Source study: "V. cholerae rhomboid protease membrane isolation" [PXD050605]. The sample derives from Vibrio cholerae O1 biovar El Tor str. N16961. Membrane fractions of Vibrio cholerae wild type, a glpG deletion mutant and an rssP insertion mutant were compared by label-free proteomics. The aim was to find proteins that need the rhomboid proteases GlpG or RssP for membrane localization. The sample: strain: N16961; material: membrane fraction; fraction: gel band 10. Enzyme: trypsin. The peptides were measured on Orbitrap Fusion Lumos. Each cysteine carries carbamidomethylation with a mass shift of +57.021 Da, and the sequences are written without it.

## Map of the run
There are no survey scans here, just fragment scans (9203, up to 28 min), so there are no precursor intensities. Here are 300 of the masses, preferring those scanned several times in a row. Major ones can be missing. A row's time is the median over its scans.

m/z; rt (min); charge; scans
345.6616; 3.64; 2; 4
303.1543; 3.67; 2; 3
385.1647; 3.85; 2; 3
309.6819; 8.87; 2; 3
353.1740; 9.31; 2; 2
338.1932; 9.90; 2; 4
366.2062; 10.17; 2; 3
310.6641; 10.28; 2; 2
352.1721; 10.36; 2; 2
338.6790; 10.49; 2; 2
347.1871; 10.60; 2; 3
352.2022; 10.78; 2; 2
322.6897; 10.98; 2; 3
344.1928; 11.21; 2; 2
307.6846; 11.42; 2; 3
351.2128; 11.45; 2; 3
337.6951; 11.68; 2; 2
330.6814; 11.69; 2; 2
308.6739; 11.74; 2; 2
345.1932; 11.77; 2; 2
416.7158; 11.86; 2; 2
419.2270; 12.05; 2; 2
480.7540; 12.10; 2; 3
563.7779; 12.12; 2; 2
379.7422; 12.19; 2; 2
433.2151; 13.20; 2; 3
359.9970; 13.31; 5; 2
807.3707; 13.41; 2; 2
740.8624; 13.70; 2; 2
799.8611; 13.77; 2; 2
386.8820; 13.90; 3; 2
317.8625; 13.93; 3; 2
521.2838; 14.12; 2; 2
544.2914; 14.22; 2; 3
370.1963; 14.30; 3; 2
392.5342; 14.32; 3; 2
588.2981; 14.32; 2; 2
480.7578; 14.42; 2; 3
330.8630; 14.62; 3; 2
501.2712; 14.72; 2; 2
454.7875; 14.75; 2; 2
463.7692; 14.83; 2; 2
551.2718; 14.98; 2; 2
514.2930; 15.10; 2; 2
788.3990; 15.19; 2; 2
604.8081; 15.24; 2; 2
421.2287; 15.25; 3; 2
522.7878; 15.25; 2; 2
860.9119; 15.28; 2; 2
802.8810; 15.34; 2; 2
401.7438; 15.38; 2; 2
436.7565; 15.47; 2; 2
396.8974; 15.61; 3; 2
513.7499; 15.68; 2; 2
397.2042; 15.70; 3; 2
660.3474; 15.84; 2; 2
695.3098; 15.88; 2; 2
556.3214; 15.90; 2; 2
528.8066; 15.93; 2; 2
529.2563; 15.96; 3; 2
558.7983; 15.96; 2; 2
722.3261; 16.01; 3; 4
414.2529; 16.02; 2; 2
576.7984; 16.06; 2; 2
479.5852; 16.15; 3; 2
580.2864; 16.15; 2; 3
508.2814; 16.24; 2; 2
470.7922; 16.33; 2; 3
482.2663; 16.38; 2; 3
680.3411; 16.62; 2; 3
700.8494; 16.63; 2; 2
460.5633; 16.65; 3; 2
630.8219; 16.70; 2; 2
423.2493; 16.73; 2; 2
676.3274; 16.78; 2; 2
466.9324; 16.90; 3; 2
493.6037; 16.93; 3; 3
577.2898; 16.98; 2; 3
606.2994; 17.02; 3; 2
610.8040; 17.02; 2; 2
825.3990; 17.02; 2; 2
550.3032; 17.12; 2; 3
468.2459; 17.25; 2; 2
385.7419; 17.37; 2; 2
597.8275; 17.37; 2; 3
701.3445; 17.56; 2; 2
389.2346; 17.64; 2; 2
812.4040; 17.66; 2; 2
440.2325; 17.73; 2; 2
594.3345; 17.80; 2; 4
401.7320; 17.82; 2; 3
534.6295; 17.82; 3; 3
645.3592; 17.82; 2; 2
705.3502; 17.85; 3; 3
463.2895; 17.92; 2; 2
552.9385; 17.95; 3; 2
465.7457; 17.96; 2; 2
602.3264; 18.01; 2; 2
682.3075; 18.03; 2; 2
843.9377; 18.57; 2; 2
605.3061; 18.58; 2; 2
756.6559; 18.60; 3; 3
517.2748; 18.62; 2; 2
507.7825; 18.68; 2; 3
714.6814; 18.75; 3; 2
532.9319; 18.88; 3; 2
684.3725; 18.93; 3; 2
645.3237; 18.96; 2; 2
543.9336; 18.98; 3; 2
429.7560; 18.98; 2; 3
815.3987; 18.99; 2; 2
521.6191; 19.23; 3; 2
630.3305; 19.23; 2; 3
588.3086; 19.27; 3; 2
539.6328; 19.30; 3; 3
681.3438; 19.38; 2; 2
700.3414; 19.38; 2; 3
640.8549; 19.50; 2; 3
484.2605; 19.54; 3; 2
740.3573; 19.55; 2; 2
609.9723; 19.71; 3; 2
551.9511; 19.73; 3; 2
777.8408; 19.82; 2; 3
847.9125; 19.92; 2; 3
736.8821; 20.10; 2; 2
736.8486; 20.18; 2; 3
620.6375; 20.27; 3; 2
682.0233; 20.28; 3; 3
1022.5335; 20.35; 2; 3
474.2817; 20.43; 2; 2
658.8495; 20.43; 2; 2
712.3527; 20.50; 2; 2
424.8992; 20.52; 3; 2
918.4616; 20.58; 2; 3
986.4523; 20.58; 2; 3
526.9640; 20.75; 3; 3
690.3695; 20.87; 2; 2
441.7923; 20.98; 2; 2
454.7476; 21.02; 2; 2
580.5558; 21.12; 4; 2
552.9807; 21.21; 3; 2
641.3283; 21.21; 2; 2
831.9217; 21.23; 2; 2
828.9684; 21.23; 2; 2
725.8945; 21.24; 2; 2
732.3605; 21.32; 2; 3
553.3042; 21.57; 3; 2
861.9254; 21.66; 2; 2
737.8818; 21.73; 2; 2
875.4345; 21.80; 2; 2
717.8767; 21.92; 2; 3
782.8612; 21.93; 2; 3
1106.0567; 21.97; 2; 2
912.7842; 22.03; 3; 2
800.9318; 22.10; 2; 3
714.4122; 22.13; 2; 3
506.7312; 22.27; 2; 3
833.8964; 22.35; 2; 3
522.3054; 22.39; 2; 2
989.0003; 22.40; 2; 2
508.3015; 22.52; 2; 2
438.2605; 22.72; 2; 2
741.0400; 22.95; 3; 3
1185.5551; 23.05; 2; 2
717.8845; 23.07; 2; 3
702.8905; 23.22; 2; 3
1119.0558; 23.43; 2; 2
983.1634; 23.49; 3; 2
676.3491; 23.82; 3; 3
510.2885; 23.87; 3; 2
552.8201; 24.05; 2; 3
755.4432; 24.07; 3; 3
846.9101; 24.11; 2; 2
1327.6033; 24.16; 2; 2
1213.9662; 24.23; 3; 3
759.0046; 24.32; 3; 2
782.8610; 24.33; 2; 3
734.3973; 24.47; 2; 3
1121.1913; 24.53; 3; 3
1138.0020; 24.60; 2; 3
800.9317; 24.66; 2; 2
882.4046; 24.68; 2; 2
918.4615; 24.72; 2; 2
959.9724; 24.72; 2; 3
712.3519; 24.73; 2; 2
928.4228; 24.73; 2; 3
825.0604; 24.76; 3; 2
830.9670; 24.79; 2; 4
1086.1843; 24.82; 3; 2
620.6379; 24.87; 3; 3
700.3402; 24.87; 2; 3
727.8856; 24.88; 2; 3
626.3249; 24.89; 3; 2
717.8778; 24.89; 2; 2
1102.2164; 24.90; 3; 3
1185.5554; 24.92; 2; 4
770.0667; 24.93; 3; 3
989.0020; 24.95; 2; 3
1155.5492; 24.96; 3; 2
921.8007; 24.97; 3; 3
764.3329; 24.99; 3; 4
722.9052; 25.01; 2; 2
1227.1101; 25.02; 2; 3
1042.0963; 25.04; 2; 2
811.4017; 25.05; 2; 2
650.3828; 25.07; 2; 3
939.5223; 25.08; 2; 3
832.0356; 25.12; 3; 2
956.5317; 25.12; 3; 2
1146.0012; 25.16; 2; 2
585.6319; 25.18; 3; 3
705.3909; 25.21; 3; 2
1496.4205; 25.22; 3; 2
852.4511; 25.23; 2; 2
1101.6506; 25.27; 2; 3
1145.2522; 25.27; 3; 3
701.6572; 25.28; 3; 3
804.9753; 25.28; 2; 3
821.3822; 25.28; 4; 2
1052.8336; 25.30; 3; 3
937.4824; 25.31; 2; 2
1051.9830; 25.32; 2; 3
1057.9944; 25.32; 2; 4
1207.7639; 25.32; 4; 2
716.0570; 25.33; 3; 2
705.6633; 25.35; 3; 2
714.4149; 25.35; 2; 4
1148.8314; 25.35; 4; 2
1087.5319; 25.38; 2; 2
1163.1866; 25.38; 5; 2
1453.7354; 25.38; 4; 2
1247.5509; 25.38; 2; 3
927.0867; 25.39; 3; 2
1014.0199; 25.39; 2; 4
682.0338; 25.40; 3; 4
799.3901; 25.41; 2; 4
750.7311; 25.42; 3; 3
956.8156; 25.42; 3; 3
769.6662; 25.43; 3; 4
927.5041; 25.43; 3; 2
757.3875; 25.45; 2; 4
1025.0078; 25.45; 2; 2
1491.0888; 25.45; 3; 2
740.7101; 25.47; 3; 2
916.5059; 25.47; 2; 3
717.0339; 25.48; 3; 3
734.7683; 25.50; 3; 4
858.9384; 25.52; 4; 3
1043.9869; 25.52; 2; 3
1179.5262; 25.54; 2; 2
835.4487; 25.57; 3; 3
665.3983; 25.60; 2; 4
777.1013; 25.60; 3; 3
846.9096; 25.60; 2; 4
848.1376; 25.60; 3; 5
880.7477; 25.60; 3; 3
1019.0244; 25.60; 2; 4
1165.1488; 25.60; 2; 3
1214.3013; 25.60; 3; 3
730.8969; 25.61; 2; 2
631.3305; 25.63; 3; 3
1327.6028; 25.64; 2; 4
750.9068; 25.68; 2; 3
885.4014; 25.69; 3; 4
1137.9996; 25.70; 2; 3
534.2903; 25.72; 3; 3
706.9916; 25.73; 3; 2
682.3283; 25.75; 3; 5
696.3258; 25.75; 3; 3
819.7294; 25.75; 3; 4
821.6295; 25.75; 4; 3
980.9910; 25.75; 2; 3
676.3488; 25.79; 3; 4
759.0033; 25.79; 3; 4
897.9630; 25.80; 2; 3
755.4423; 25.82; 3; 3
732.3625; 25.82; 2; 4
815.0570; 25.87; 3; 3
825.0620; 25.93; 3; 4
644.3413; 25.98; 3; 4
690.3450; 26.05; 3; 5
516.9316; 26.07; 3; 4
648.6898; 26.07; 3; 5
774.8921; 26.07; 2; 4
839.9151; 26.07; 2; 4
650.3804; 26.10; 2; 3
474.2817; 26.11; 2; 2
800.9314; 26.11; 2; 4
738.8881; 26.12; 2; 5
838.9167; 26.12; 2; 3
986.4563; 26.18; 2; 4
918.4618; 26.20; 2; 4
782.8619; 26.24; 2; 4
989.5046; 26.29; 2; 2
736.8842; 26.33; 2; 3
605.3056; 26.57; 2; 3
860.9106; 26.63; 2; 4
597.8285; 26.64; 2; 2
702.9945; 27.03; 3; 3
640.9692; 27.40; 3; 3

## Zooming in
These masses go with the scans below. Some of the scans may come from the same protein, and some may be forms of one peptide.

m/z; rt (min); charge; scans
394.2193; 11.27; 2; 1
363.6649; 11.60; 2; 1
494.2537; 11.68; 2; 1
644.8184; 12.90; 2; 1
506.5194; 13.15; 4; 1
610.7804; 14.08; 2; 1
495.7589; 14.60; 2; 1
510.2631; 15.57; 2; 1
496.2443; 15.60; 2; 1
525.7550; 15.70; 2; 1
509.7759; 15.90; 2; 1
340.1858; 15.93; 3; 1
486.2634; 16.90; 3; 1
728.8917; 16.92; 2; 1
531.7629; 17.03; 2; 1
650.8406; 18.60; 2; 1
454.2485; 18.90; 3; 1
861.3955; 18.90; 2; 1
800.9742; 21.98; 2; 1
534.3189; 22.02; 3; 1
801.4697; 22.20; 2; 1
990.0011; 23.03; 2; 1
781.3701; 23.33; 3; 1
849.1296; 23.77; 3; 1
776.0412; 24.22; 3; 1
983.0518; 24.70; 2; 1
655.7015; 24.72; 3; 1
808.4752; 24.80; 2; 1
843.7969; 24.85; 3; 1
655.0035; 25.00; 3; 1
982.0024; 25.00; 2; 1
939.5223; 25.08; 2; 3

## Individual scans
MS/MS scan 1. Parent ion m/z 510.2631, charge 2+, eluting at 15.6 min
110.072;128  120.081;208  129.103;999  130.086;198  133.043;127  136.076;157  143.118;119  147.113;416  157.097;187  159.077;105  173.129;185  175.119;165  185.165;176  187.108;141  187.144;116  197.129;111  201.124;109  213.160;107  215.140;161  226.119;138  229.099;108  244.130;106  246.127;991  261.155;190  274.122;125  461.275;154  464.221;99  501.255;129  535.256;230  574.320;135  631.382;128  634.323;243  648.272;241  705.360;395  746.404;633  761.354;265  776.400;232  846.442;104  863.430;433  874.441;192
Best hit: GVSAAVAMADK [confident, 99%]
Source protein: Glycine--tRNA ligase beta subunit (glyS, Q9KVW8)
Matched peaks: 129.10 a2; 863.43 y9; 147.11 y1; 705.36 y7; 634.32 y6; 776.40 y8; 535.26 y5; 130.09 y1-NH3; 157.10 b2; 187.11 internal-VS; 226.12 b3-H2O; 501.26 parent-H2O++; 274.12 internal-AMA; 244.13 b3; 159.08 internal-SA; 464.22 y4

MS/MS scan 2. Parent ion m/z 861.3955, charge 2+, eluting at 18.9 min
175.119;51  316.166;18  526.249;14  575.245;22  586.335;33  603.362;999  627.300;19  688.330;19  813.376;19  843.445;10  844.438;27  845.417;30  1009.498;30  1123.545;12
Best hit: ANNNGQNPVWTSYEK [probable, 90%]
Source protein: Serine/threonine kinase YeaG (VC_1872, Q9KQX5)
Matched peaks: 1009.50 y8; 627.30 y5; 813.38 y6; 526.25 y4; 1123.55 y9

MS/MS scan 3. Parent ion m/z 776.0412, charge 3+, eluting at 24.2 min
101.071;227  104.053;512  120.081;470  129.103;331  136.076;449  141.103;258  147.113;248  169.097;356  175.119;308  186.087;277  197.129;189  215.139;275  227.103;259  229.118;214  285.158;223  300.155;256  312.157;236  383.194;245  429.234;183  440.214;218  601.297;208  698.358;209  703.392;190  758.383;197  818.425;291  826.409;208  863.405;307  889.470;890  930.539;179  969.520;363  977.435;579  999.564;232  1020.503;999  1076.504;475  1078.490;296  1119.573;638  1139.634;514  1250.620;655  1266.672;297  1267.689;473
Best hit: APVDAFFDNVMVMADDEALKK [confident, 99%]
Source protein: Glycine--tRNA ligase beta subunit (glyS, Q9KVW8)
Matched peaks: 1020.50 y9; 889.47 y8; 1250.62 y11; 1119.57 y10; 977.44 b9; 104.05 Imm-M; 1076.50 b10; 120.08 Imm-F; 169.10 b2; 129.10 y1-H2O; 863.41 b8; 818.43 y7; 141.10 a2; 147.11 y1; 383.19 b4; 312.16 internal-PVD; 601.30 b6; 703.39 y6; 197.13 internal-PV

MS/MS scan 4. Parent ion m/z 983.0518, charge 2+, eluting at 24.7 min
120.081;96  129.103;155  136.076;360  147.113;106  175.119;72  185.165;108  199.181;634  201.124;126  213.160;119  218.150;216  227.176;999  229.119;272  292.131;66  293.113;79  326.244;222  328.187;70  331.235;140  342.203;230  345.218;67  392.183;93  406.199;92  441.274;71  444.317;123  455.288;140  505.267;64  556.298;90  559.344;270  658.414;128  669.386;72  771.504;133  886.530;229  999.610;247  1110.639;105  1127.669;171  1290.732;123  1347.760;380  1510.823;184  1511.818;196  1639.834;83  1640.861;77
Best hit: ILVEYGYQLDLVDLIAK [confident, 99%]
Source protein: Glycine--tRNA ligase beta subunit (glyS, Q9KVW8)
Matched peaks: 227.18 b2; 199.18 a2; 1347.76 y12; 136.08 Imm-Y; 229.12 internal-VE; 559.34 y5; 999.61 y9; 342.20 internal-LVE; 886.53 y8; 326.24 b3; 218.15 y2; 1511.82 y13 isotope; 1510.82 y13; 1127.67 y10; 129.10 y1-H2O; 331.24 y3; 455.29 b4; 771.50 y7; 658.41 y6; 201.12 y2-NH3; 1290.73 y11; 444.32 y4; 213.16 internal-LV; 185.17 internal-LV-CO; 147.11 y1; 1110.64 y10-NH3; 392.18 internal-VEY; 293.11 internal-EY; 441.27 internal-LDLV; 328.19 internal-DLV; 292.13 internal-YQ; 505.27 internal-LVEY

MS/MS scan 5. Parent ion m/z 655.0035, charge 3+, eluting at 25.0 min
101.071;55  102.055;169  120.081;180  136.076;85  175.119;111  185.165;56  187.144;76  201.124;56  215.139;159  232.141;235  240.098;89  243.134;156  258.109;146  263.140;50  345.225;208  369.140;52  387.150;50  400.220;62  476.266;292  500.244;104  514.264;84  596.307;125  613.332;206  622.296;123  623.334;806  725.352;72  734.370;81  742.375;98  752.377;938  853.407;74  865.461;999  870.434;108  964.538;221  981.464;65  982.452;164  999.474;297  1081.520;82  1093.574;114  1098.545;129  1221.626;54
Best hit: LTNANVEQEVIEFMLGR [confident, 99%]
Source protein: Glycine--tRNA ligase beta subunit (glyS, Q9KVW8)
Matched peaks: 865.46 y7; 752.38 y6; 623.33 y5; 999.47 b9; 476.27 y4; 232.14 y2; 964.54 y8; 345.23 y3; 613.33 b6; 120.08 Imm-F; 102.06 Imm-E; 982.45 b9-NH3; 215.14 b2; 243.13 internal-IE; 258.11 internal-EQ; 1098.55 b10; 596.31 b6-NH3; 1093.57 y9; 175.12 y1; 870.43 b8; 742.38 b7; 240.10 internal-EQ-H2O; 514.26 b5; 1081.52 b10-NH3; 734.37 y6-H2O; 187.14 a2; 853.41 b8-NH3; 725.35 b7-NH3; 981.46 b9-H2O; 400.22 b4; 101.07 Imm-Q; 1221.63 y10; 369.14 internal-EQE-H2O; 387.15 internal-EQE

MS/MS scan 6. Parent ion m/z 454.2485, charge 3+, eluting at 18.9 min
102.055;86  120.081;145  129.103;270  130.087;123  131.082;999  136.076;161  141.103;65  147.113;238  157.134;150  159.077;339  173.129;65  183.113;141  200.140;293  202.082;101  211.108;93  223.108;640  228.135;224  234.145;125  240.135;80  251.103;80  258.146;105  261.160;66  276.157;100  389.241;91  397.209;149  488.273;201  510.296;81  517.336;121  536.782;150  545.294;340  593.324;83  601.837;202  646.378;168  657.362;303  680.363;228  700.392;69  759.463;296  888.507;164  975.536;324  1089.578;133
Best hit: SALNSELEKIEK [confident, 99%]
Source protein: Serine/threonine kinase YeaG (VC_1872, Q9KQX5)
Matched peaks: 131.08 a2; 545.29 y9++; 159.08 b2; 975.54 y8; 759.46 y6; 200.14 internal-LN-CO; 129.10 y1-H2O; 147.11 y1; 228.14 internal-LN; 601.84 y10++; 488.27 y8++; 646.38 y5; 888.51 y7; 536.78 y9-NH3++; 1089.58 y9; 130.09 y1-NH3; 517.34 y4; 258.15 y2-H2O; 202.08 internal-NS; 276.16 y2; 389.24 y3; 102.06 Imm-E; 593.32 y10-NH3++

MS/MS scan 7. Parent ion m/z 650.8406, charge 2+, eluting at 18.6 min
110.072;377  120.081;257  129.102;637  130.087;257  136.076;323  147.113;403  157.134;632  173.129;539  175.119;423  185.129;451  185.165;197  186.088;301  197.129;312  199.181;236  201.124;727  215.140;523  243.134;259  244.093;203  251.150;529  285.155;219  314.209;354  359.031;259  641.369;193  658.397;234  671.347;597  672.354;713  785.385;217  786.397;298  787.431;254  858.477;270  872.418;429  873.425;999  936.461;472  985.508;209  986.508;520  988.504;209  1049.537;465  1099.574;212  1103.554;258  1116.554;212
Best hit: ALEEAEALAAANK [probable, 90%]
Source protein: Glycine--tRNA ligase beta subunit (glyS, Q9KVW8)
Matched peaks: 129.10 y1-H2O; 157.13 a2; 185.13 b2; 147.11 y1; 858.48 y9; 130.09 y1-NH3; 787.43 y8; 658.40 y7; 1116.55 y11; 641.37 y7-NH3

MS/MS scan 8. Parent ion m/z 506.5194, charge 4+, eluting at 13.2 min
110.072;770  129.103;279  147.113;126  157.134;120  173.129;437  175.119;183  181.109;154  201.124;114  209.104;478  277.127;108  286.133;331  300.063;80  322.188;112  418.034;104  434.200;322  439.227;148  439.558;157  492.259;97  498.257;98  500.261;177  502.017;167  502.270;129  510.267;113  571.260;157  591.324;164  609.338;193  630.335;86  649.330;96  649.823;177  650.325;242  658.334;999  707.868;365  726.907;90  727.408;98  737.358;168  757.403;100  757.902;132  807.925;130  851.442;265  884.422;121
Best hit: HAISTVVPARPVSHHSGDR [confident, 99%]
Source protein: RNA-binding protein Hfq (hfq, Q9KV11)
Matched peaks: 658.33 y12++; 110.07 Imm-H; 209.10 b2; 173.13 internal-IS-CO; 707.87 y13++; 286.13 y5++; 434.20 y4; 851.44 y16++; 650.33 y12-NH3++ isotope; 609.34 b6; 175.12 y1; 649.82 y12-NH3++; 502.02 parent-H2O++++; 591.32 b6-H2O; 571.26 y5; 439.56 y12+++ isotope; 181.11 a2; 439.23 y12+++; 757.90 y14++ isotope; 807.93 y15++; 502.27 parent-H2O++++ isotope; 201.12 internal-IS; 510.27 b5; 322.19 b3; 277.13 y5-H2O++; 757.40 y14++; 727.41 b14++ isotope; 492.26 b5-H2O; 649.33 y12-H2O++; 726.91 b14++

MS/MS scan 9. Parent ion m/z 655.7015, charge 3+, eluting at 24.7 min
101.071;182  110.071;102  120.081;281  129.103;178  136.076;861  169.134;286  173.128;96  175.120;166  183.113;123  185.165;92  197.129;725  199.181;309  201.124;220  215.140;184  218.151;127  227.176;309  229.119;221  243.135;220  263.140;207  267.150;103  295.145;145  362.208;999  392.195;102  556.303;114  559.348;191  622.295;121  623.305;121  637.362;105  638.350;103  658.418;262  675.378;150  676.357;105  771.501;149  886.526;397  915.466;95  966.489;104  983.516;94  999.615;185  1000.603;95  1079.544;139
The same neutral mass as scan 4, in a different charge state and at about the same time. Shared peaks include that scan's b2, y2, y5, y6, y7, y8 and y9.
Best hit: ILVEYGYQLDLVDLIAK [confident, 99%]
Source protein: Glycine--tRNA ligase beta subunit (glyS, Q9KVW8)
Matched peaks: 136.08 Imm-Y; 886.53 y8; 227.18 b2; 199.18 a2; 658.42 y6; 201.12 y2-NH3; 559.35 y5; 999.62 y9; 101.07 Imm-Q; 129.10 y1-H2O; 675.38 b6; 771.50 y7; 218.15 y2; 637.36 y11-NH3++; 966.49 b8

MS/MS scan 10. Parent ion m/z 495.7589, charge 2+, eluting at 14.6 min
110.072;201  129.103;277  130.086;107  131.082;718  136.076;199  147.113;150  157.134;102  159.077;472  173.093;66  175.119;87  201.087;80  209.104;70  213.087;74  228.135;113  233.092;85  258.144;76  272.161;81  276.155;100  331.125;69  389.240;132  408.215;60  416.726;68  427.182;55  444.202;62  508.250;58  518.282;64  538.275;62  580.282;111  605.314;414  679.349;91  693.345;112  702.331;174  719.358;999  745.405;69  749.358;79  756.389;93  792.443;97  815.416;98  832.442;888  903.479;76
Compared with scan 6, this peptide measures about 370.22 Da lighter. Shared peaks include scan 6's b2, y1, y2 and y3. Shifted by that mass, divided by the ion's charge: scan 6's y7 to 518.28 (y4 here), y8 to 605.31 (y5 here), y9 to 719.36 (y6 here), y10++ to 416.73 (y7++ here).
Best hit: SALNSELEK [confident, 99%]
Source protein: Serine/threonine kinase YeaG (VC_1872, Q9KQX5)
Matched peaks: 719.36 y6; 832.44 y7; 131.08 a2; 159.08 b2; 605.31 y5; 129.10 y1-H2O; 702.33 y6-NH3; 147.11 y1; 389.24 y3; 228.14 internal-LN; 130.09 y1-NH3; 276.16 y2; 815.42 y7-NH3; 272.16 b3; 258.14 y2-H2O; 903.48 y8; 331.13 internal-NSE; 416.73 y7++; 518.28 y4; 408.22 y7-NH3++

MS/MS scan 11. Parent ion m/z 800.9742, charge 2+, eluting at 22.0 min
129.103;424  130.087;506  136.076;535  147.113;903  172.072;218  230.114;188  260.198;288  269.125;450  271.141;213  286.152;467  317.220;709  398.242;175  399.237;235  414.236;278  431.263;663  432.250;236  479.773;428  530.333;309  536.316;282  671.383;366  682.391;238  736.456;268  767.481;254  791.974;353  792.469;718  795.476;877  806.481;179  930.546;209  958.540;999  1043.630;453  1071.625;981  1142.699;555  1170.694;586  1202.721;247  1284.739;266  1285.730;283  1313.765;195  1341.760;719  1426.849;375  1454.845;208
Best hit: ERIPVSIYLVNGIK [confident, 99%]
Source protein: RNA-binding protein Hfq (hfq, Q9KV11)
Matched peaks: 958.54 b8; 1071.63 b9; 147.11 y1; 795.48 b7; 1341.76 b12; 792.47 parent-NH3++; 317.22 y3; 431.26 y4; 1170.69 b10; 1142.70 a10; 136.08 Imm-Y; 130.09 y1-NH3; 286.15 b2; 1043.63 a9; 269.13 b2-NH3; 479.77 b8++; 129.10 y1-H2O; 1426.85 a13; 671.38 b12++; 791.97 parent-H2O++; 530.33 y5; 260.20 y2; 536.32 b9++; 414.24 y4-NH3; 736.46 y13++; 1284.74 b11; 767.48 a7; 1202.72 y11; 682.39 b6; 399.24 b3; 172.07 internal-NG; 271.14 internal-VNG; 930.55 a8; 1454.85 b13; 1313.77 a12; 806.48 y7; 398.24 b7++

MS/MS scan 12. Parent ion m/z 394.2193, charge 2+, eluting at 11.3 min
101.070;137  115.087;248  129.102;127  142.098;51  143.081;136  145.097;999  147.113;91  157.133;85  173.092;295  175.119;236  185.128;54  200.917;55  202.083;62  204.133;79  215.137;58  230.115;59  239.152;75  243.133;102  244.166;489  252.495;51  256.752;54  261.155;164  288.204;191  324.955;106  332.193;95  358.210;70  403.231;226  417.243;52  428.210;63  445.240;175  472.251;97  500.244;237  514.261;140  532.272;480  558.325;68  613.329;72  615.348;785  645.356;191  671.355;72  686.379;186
Best hit: TAGISNPK [confident, 99%]
Source protein: Serine/threonine kinase YeaG (VC_1872, Q9KQX5)
Matched peaks: 145.10 a2; 615.35 y6; 244.17 y2; 173.09 b2; 686.38 y7; 445.24 y4; 129.10 y1-H2O; 147.11 y1; 358.21 y3; 558.33 y5; 428.21 y4-NH3; 202.08 internal-SN; 230.12 b3

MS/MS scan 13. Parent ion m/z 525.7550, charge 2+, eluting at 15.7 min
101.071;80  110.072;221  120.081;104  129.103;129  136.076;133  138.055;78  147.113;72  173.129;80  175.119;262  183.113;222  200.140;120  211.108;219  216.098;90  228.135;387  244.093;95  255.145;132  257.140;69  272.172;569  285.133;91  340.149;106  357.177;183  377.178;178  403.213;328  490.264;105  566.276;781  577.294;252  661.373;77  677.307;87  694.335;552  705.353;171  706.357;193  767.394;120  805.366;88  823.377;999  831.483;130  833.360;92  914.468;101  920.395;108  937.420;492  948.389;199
Best hit: LNEQYMPR [confident, 99%]
Source protein: Glycine--tRNA ligase beta subunit (glyS, Q9KVW8)
Matched peaks: 823.38 y6; 566.28 y4; 272.17 y2; 694.34 y5; 937.42 y7; 228.14 b2; 403.21 y3; 175.12 y1; 211.11 b2-NH3; 357.18 b3; 136.08 Imm-Y; 255.15 y2-NH3; 200.14 a2; 920.40 y7-NH3; 340.15 b3-NH3; 244.09 internal-NE; 216.10 internal-NE-CO; 805.37 y6-H2O; 677.31 y5-NH3; 101.07 Imm-Q

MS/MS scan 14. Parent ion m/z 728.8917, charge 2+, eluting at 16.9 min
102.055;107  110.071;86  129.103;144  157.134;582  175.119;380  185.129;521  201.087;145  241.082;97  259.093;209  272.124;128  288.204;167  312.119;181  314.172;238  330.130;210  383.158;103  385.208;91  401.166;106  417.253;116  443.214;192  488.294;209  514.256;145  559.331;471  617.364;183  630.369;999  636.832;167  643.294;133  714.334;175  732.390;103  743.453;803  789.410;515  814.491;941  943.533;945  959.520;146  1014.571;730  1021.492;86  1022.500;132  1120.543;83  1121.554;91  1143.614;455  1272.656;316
Relative to scan 7, the neutral mass is about 156.10 Da heavier. The peaks in common include scan 7's b2. Shifted by that mass: scan 7's y7 to 814.49 (y8 here), y8 to 943.53 (y9 here), y9 to 1014.57 (y10 here), y11 to 1272.66 (y12 here).
Best hit: ALEEAEALAAANKR [confident, 99%]
Source protein: Glycine--tRNA ligase beta subunit (glyS, Q9KVW8)
Matched peaks: 630.37 y6; 943.53 y9; 814.49 y8; 743.45 y7; 1014.57 y10; 157.13 a2; 185.13 b2; 559.33 y5; 1143.61 y11; 175.12 y1; 1272.66 y12; 314.17 b3; 330.13 internal-EEA; 488.29 y4; 259.09 internal-EE; 443.21 b4; 312.12 internal-EEA-H2O; 714.33 b7; 636.83 y12++; 201.09 internal-EA; 514.26 b5; 643.29 b6; 272.12 internal-AEA; 417.25 y3; 102.06 Imm-E; 401.17 internal-EAEA; 241.08 internal-EE-H2O; 385.21 internal-AEAL

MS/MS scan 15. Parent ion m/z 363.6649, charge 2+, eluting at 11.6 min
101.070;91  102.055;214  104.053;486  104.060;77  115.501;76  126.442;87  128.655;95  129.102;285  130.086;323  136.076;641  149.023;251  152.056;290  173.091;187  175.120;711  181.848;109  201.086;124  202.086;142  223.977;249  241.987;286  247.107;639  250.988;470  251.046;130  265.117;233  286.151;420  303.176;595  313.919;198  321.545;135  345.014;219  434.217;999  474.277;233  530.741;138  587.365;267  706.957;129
Best hit: no confident match

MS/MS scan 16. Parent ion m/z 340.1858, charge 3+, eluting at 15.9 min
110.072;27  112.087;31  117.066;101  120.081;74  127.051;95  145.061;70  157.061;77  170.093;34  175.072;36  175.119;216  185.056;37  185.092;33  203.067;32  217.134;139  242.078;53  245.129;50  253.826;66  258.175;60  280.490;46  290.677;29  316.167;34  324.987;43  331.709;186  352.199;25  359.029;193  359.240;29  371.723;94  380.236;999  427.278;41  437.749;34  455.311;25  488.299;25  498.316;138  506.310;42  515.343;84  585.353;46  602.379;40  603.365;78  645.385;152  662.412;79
Best hit: GSDPFALRR [confident, 99%]
Source protein: Glycine--tRNA ligase beta subunit (glyS, Q9KVW8)
Matched peaks: 380.24 y6++; 175.12 y1; 331.71 y5++; 645.39 y5-NH3; 217.13 internal-PF-CO; 498.32 y4-NH3; 117.07 a2; 127.05 b2-H2O; 371.72 y6-NH3++; 515.34 y4; 662.41 y5; 120.08 Imm-F; 145.06 b2; 253.83 y6+++; 258.18 y4++; 242.08 b3-H2O; 245.13 internal-PF; 585.35 internal-PFALR; 427.28 y3-NH3; 185.06 internal-SD-H2O; 175.07 internal-SD-CO; 437.75 y7++; 316.17 internal-PFA; 203.07 internal-SD; 112.09 Imm-R-NH3; 488.30 internal-FALR

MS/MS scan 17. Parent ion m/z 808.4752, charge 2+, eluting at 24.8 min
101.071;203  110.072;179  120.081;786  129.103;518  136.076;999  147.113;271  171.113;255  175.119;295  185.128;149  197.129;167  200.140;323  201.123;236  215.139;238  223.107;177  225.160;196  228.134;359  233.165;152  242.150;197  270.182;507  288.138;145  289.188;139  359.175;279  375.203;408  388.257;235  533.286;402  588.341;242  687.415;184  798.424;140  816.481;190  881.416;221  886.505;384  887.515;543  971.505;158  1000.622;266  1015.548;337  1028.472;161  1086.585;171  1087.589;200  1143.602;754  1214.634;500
Best hit: NLFLQIADISLLQK [confident, 99%]
Source protein: Glycine--tRNA ligase beta subunit (glyS, Q9KVW8)
Matched peaks: 120.08 Imm-F; 887.52 y8; 129.10 y1-H2O; 375.20 b3; 228.13 b2; 200.14 a2; 147.11 y1; 388.26 y3; 101.07 Imm-Q; 816.48 y7

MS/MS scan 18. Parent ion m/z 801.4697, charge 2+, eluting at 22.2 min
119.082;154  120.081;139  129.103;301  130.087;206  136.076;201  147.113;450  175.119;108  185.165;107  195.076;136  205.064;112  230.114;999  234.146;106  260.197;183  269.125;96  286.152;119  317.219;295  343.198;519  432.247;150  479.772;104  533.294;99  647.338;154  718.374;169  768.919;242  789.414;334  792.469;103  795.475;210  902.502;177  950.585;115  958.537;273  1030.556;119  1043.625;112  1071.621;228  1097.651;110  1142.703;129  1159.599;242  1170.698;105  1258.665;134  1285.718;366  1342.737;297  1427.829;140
Against scan 11, this peptide measures about 0.99 Da heavier. Recurring here: scan 11's b7, b8, b8++, b9, b10, y1, y2 and y3. Moved by the same mass: scan 11's b11 to 1285.72, b12 to 1342.74, y4 to 432.25.
Best hit: ERIPVSIYLVN(+0.98)GIK [confident, 99%]
Source protein: RNA-binding protein Hfq (hfq, Q9KV11)
Matched peaks: 147.11 y1; 1285.72 b11; 129.10 y1-H2O; 1342.74 b12; 317.22 y3; 958.54 b8; 1071.62 b9; 795.48 b7; 130.09 y1-NH3; 136.08 Imm-Y; 260.20 y2; 432.25 y4; 1142.70 a10; 286.15 b2; 1043.63 a9; 1170.70 b10; 479.77 b8++; 792.47 parent-H2O++; 269.13 b2-NH3

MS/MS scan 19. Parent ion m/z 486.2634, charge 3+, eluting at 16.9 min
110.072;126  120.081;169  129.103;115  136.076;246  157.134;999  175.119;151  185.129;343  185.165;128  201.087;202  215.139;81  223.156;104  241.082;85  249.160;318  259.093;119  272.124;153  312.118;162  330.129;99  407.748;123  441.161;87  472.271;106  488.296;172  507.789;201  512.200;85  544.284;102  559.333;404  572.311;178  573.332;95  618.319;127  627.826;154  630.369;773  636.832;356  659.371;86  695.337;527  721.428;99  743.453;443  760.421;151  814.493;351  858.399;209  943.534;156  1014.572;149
The same neutral mass as scan 14, at another charge and at about the same time. The peaks in common include scan 14's y4, y5, y6, y7, y8, y9, y10 and y12++.
Best hit: ALEEAEALAAANKR [confident, 99%]
Source protein: Glycine--tRNA ligase beta subunit (glyS, Q9KVW8)
Matched peaks: 157.13 a2; 630.37 y6; 743.45 y7; 559.33 y5; 636.83 y12++; 814.49 y8; 185.13 b2; 201.09 internal-EA; 507.79 y10++; 572.31 y11++; 488.30 y4; 312.12 internal-EEA-H2O; 943.53 y9; 627.83 y12-H2O++; 272.12 internal-AEA; 175.12 y1; 1014.57 y10; 407.75 y8++; 259.09 internal-EE; 472.27 y9++; 330.13 internal-EEA; 241.08 internal-EE-H2O

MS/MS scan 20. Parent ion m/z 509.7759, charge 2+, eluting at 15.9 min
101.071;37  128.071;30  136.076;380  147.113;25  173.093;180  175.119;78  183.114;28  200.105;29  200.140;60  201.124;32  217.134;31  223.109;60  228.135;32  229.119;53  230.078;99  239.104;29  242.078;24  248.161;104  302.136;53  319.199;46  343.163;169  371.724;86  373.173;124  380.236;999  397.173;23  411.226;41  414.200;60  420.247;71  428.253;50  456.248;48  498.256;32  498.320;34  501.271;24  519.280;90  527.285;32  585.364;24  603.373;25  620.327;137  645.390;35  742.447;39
Best hit: GSDPFALRR [probable, 90%]
Source protein: Glycine--tRNA ligase beta subunit (glyS, Q9KVW8)
Matched peaks: 380.24 y6++; 371.72 y6-NH3++; 175.12 y1; 414.20 b8-NH3++; 742.45 y6-NH3; 645.39 y5-NH3; 498.32 y4-NH3; 242.08 b3-H2O; 501.27 parent-NH3++

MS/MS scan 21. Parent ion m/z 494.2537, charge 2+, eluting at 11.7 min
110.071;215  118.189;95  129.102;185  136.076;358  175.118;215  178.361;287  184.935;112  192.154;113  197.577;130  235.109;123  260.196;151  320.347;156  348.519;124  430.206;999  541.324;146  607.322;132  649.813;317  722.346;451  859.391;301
Best hit: KHDDFVAR [confident, 99%]
Source protein: Serine/threonine kinase YeaG (VC_1872, Q9KQX5)
Matched peaks: 430.21 y7++; 722.35 y6; 110.07 Imm-H; 175.12 y1; 607.32 y5

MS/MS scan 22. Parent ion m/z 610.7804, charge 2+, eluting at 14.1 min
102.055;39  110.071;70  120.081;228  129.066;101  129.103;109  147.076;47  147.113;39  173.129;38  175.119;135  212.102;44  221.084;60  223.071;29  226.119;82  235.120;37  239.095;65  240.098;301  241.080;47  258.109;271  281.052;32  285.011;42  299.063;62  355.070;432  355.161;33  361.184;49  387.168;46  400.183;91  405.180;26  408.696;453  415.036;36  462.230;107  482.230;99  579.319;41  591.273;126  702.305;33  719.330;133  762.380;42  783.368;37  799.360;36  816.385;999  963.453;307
Best hit: EQFPQETADR [confident, 99%]
Source protein: Serine/threonine kinase YeaG (VC_1872, Q9KQX5)
Matched peaks: 816.39 y7; 408.70 y7++; 963.45 y8; 240.10 b2-H2O; 258.11 b2; 120.08 Imm-F; 175.12 y1; 719.33 y6; 591.27 y5; 462.23 y4; 482.23 y8++; 400.18 y7-NH3++; 226.12 internal-PQ; 361.18 y3; 241.08 b2-NH3; 387.17 b3-H2O; 102.06 a1; 799.36 y7-NH3; 702.31 y6-NH3; 355.16 internal-PQE; 405.18 b3

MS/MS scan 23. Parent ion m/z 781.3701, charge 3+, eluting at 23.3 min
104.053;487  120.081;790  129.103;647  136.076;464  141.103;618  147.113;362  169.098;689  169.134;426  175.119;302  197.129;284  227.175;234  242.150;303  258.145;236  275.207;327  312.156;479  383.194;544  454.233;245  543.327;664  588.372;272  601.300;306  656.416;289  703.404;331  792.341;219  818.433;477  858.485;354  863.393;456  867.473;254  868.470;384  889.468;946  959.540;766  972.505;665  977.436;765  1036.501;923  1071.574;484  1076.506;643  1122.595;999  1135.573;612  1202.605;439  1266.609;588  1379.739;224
Compared with scan 3, this peptide measures about 15.99 Da heavier. Recurring here: scan 3's b6, b8, b9, b10, y1, y6, y7 and y8. Shifted by that mass: that scan's y9 to 1036.50, y10 to 1135.57, y11 to 1266.61.
Best hit: APVDAFFDNVMVM(+15.99)ADDEALKK [confident, 98%]
Source protein: Glycine--tRNA ligase beta subunit (glyS, Q9KVW8)
Matched peaks: 889.47 y8; 1036.50 y9; 120.08 Imm-F; 977.44 b9; 169.10 b2; 972.51 y9-CH4SO; 129.10 y1-H2O; 1076.51 b10; 141.10 a2; 1135.57 y10; 1266.61 y11; 383.19 b4; 104.05 Imm-M; 1071.57 y10-CH4SO; 312.16 internal-PVD; 818.43 y7; 863.39 b8; 1202.61 y11-CH4SO; 169.13 internal-PV-CO; 147.11 y1; 703.40 y6; 275.21 y2; 601.30 b6; 197.13 internal-PV; 588.37 y5; 454.23 b5

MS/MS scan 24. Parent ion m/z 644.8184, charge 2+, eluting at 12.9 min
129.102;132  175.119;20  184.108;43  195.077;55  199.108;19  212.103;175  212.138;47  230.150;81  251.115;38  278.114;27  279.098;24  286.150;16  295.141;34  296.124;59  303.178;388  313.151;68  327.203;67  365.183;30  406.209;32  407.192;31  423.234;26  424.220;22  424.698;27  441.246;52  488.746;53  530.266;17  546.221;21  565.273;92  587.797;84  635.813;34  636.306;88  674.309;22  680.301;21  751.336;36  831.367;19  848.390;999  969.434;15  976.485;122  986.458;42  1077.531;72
Best hit: NPTKPADFDQR [confident, 99%]
Source protein: Glycine--tRNA ligase beta subunit (glyS, Q9KVW8)
Matched peaks: 848.39 y7; 303.18 y2; 212.10 b2; 976.49 y8; 565.27 y4; 636.31 parent-NH3++; 587.80 y10++; 230.15 internal-TK; 1077.53 y9; 313.15 b3; 327.20 internal-PTK; 296.12 b3-NH3; 195.08 b2-NH3; 488.75 y8++; 441.25 b4; 212.14 internal-TK-H2O; 184.11 a2; 986.46 b9; 751.34 y6; 635.81 parent-H2O++; 295.14 b3-H2O; 424.70 y7++; 423.23 b4-H2O; 424.22 b4-NH3; 546.22 internal-PADFD; 680.30 y5; 175.12 y1; 831.37 y7-NH3; 199.11 internal-PT; 530.27 y9-H2O++; 286.15 y2-NH3; 969.43 b9-NH3

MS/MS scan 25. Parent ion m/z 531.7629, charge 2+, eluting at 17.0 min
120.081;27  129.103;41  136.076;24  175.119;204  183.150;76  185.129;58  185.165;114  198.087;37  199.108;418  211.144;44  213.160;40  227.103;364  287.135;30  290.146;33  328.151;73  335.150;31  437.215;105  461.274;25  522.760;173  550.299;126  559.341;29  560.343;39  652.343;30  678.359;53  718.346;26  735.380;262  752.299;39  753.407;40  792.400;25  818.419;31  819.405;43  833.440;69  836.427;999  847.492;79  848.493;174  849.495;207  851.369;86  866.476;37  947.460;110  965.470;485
Best hit: PETGQLFDR [confident, 99%]
Source protein: Serine/threonine kinase YeaG (VC_1872, Q9KQX5)
Matched peaks: 836.43 y7; 965.47 y8; 199.11 a2; 227.10 b2; 735.38 y6; 175.12 y1; 522.76 parent-H2O++; 550.30 y4; 947.46 y8-H2O; 437.22 y3; 328.15 b3; 678.36 y5; 819.41 y7-NH3; 290.15 y2; 818.42 y7-H2O; 287.14 internal-TGQ; 120.08 Imm-F; 718.35 y6-NH3

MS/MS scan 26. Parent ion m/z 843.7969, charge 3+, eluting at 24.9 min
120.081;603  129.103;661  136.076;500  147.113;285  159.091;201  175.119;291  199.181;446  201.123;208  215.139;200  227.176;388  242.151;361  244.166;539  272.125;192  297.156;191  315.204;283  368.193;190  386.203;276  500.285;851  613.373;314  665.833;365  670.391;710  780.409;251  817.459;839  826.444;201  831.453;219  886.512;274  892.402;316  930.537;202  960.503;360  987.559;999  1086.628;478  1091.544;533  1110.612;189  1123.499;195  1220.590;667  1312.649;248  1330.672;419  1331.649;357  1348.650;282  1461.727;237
Best hit: GVSAAVAMADKLDTIVGIFGIGQAPK [confident, 99%]
Source protein: Glycine--tRNA ligase beta subunit (glyS, Q9KVW8)
Matched peaks: 987.56 y10; 500.29 y5; 817.46 y8; 670.39 y7; 129.10 a2; 120.08 Imm-F; 244.17 y2; 1086.63 y11; 1330.67 b14; 665.83 b14++; 242.15 internal-AAV; 613.37 y6; 147.11 y1; 315.20 y3; 386.20 b5; 886.51 y17++; 1312.65 b14-H2O; 930.54 y9; 215.14 internal-TI; 297.16 b4-H2O; 368.19 b5-H2O

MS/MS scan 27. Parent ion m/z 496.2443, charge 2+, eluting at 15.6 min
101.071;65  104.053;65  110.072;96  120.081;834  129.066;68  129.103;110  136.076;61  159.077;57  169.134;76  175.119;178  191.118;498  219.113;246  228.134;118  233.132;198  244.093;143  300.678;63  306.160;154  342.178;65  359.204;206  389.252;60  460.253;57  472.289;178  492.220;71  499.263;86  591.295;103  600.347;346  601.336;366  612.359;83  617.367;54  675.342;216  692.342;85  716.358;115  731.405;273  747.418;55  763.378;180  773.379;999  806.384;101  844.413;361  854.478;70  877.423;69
Best hit: FAGDELPSR [confident, 99%]
Source protein: Glycine--tRNA ligase beta subunit (glyS, Q9KVW8)
Matched peaks: 773.38 y7; 120.08 Imm-F; 191.12 a2; 601.34 y5; 844.41 y8; 219.11 b2; 359.20 y3; 175.12 y1; 472.29 y4; 244.09 internal-AGD; 228.13 y4-NH3++; 716.36 y6; 129.07 internal-AG; 101.07 internal-AG-CO; 342.18 y3-NH3

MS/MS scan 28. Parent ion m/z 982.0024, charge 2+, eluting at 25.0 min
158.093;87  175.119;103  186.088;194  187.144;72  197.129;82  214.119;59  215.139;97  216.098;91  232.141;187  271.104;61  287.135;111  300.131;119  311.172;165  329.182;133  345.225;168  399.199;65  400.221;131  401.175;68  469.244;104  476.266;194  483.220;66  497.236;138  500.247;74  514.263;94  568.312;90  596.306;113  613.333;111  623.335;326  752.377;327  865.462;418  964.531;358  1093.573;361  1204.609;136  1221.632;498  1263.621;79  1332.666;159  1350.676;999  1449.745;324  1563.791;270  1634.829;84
The same neutral mass as scan 5, at another charge and at about the same time. Shared peaks include that scan's y3, y4, y5, y6, y7, y8, y9 and y10.
Best hit: LTNANVEQEVIEFMLGR [confident, 99%]
Source protein: Glycine--tRNA ligase beta subunit (glyS, Q9KVW8)
Matched peaks: 1350.68 y11; 1221.63 y10; 865.46 y7; 1093.57 y9; 964.53 y8; 752.38 y6; 623.34 y5; 1449.75 y12; 1563.79 y13; 476.27 y4; 186.09 internal-NA; 232.14 y2; 345.23 y3; 311.17 b3-H2O; 1332.67 y11-H2O; 497.24 b5-NH3; 1204.61 y10-NH3; 329.18 b3; 400.22 b4; 300.13 internal-NAN; 596.31 b6-NH3; 287.14 internal-TNA; 613.33 b6; 175.12 y1; 215.14 b2; 514.26 b5; 216.10 internal-TN; 158.09 y1-NH3; 1634.83 y14; 197.13 b2-H2O; 187.14 a2; 399.20 internal-NANV; 214.12 internal-NV

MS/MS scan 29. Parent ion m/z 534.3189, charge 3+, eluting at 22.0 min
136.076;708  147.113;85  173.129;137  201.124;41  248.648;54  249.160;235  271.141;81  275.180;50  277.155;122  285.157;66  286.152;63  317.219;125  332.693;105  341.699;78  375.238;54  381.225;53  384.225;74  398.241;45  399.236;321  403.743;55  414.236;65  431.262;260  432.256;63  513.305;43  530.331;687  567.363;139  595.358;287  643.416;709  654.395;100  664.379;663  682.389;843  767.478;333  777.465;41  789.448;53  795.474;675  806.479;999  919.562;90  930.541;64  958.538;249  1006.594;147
Same neutral mass as scan 11, at another charge and at about the same time. Shared peaks include that scan's b7, b7++, b8, y1, y3, y4, y5 and y7.
Best hit: ERIPVSIYLVNGIK [confident, 99%]
Source protein: RNA-binding protein Hfq (hfq, Q9KV11)
Matched peaks: 806.48 y7; 682.39 b6; 643.42 y6; 136.08 Imm-Y; 530.33 y5; 795.47 b7; 664.38 b6-H2O; 767.48 a7; 399.24 b3; 595.36 b5; 431.26 y4; 958.54 b8; 249.16 internal-IY-CO; 1006.59 y9; 567.36 a5; 173.13 internal-SI-CO; 317.22 y3; 277.16 internal-IY; 332.69 b6-H2O++; 654.40 a6; 919.56 y8; 147.11 y1; 271.14 internal-VNG; 341.70 b6++; 384.23 internal-LVNG; 285.16 internal-NGI; 414.24 y4-NH3; 930.54 a8; 286.15 b2; 403.74 y7++; 248.65 b4++; 381.23 b3-H2O; 789.45 y7-NH3; 398.24 b7++; 513.31 y5-NH3; 201.12 internal-SI; 777.47 b7-H2O

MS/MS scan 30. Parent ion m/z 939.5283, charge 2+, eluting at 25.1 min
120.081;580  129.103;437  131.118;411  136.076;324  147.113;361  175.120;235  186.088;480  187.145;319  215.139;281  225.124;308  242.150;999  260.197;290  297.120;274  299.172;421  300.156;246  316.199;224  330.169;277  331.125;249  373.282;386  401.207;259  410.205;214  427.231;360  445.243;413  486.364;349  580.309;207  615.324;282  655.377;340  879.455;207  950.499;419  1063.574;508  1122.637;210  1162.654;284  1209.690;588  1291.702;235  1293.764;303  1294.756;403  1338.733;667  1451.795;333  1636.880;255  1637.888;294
Best hit: LQGQIESFDQFVILLK [probable, 90%]
Source protein: RNA-binding protein Hfq (hfq, Q9KV11)
Matched peaks: 242.15 b2; 1338.73 y11; 1209.69 y10; 120.08 Imm-F; 186.09 internal-QG; 129.10 y1-H2O; 299.17 b3; 373.28 y3; 147.11 y1; 427.23 b4; 486.36 y4; 225.12 b2-NH3; 260.20 y2; 330.17 internal-IES; 410.21 b4-NH3
Likely co-fragmented peptide: SNAEALEVIAEAVAAAGYK, 2+, precursor 938.99. Ions: 580.31 y6; 879.46 y9; 950.50 y10; 1063.57 y11; 1162.65 y12

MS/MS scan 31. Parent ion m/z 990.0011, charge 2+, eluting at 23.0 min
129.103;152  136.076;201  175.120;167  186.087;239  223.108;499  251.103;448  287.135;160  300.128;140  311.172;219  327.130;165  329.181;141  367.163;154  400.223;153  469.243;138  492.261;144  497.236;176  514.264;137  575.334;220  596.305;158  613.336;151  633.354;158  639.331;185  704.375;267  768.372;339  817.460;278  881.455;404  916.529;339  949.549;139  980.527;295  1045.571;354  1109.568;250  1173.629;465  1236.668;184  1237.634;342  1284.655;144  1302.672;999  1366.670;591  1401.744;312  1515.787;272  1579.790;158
Compared with scan 28, this peptide measures about 16.00 Da heavier. Shared peaks include scan 28's b3, b4, b5, b6 and y1. Moved by the same mass: that scan's y4 to 492.26, y5 to 639.33, y6 to 768.37, y7 to 881.46, y8 to 980.53.
Best hit: LTNANVEQEVIEFM(+15.99)LGR [confident, 99%]
Source protein: Glycine--tRNA ligase beta subunit (glyS, Q9KVW8)
Matched peaks: 1302.67 y11-CH4SO; 1366.67 y11; 1173.63 y10-CH4SO; 881.46 y7; 1045.57 y9-CH4SO; 1237.63 y10; 768.37 y6; 916.53 y8-CH4SO; 1401.74 y12-CH4SO; 980.53 y8; 817.46 y7-CH4SO; 1515.79 y13-CH4SO; 704.38 y6-CH4SO; 1109.57 y9; 575.33 y5-CH4SO; 311.17 b3-H2O; 639.33 y5; 497.24 b5-NH3; 175.12 y1; 287.14 internal-TNA; 596.31 b6-NH3; 1579.79 y13; 400.22 b4; 613.34 b6; 492.26 y4; 329.18 b3; 514.26 b5

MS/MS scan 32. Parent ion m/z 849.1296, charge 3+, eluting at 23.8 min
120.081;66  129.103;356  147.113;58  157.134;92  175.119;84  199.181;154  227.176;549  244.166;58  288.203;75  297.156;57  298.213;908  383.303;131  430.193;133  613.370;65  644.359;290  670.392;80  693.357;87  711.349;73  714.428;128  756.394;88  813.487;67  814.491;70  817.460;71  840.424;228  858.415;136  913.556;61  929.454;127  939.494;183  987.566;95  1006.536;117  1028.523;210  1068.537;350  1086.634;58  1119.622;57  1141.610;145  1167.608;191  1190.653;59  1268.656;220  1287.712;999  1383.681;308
Against scan 26, this peptide measures about 16.00 Da heavier. Shared peaks include scan 26's y1, y2, y6, y7, y8, y10 and y11.
Best hit: GVSAAVAM(+15.99)ADKLDTIVGIFGIGQAPK [probable, 90%]
Source protein: Glycine--tRNA ligase beta subunit (glyS, Q9KVW8)
Matched peaks: 129.10 a2; 987.57 y10; 670.39 y7; 817.46 y8; 120.08 Imm-F; 613.37 y6; 244.17 y2; 147.11 y1; 1086.63 y11; 297.16 b4-H2O

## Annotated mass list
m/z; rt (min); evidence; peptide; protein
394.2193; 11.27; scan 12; TAGISNPK; Serine/threonine kinase YeaG (Q9KQX5)
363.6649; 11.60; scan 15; unlabelled; -
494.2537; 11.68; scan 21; KHDDFVAR; Serine/threonine kinase YeaG (Q9KQX5)
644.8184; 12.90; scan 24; NPTKPADFDQR; glyS
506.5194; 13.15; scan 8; HAISTVVPARPVSHHSGDR; hfq
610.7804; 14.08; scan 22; EQFPQETADR; Serine/threonine kinase YeaG (Q9KQX5)
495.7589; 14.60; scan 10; SALNSELEK; Serine/threonine kinase YeaG (Q9KQX5)
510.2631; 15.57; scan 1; GVSAAVAMADK; glyS
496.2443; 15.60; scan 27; FAGDELPSR; glyS
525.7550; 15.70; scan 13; LNEQYMPR; glyS
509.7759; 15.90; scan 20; GSDPFALRR; glyS
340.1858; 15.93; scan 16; GSDPFALRR; glyS
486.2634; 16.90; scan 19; ALEEAEALAAANKR; glyS
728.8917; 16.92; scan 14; ALEEAEALAAANKR; glyS
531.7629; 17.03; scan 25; PETGQLFDR; Serine/threonine kinase YeaG (Q9KQX5)
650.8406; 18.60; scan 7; ALEEAEALAAANK; glyS
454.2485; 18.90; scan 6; SALNSELEKIEK; Serine/threonine kinase YeaG (Q9KQX5)
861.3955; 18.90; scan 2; ANNNGQNPVWTSYEK; Serine/threonine kinase YeaG (Q9KQX5)
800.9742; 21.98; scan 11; ERIPVSIYLVNGIK; hfq
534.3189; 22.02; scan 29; ERIPVSIYLVNGIK; hfq
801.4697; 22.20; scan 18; ERIPVSIYLVN(+0.98)GIK; hfq
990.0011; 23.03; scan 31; LTNANVEQEVIEFM(+15.99)LGR; glyS
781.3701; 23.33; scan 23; APVDAFFDNVMVM(+15.99)ADDEALKK; glyS
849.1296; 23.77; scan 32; GVSAAVAM(+15.99)ADKLDTIVGIFGIGQAPK; glyS
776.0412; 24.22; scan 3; APVDAFFDNVMVMADDEALKK; glyS
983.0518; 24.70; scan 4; ILVEYGYQLDLVDLIAK; glyS
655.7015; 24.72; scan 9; ILVEYGYQLDLVDLIAK; glyS
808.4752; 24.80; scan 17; NLFLQIADISLLQK; glyS
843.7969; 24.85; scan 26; GVSAAVAMADKLDTIVGIFGIGQAPK; glyS
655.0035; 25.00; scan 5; LTNANVEQEVIEFMLGR; glyS
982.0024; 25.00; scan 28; LTNANVEQEVIEFMLGR; glyS
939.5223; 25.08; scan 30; LQGQIESFDQFVILLK; hfq

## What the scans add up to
- Scans 1, 3, 4, 5, 7, 9, 13, 14, 16, 17, 19, 20, 23, 24, 26, 27, 28, 31 and 32: 12 peptides of Glycine--tRNA ligase beta subunit (glyS, Q9KVW8). These scans cover residues 429-480, 488-504, 513-529, 551-561, 570-583, 644-664 and 675-688 of its 688 residues.
- Scans 2, 6, 10, 12, 21, 22 and 25: 7 peptides of Serine/threonine kinase YeaG (VC_1872, Q9KQX5). These scans cover residues 457-466, 522-550, 565-579 and 612-619 of its 644 residues.
- Scans 8, 11, 18, 29 and 30: 3 peptides of RNA-binding protein Hfq (hfq, Q9KV11). These scans cover residues 18-47 and 57-75 of its 87 residues.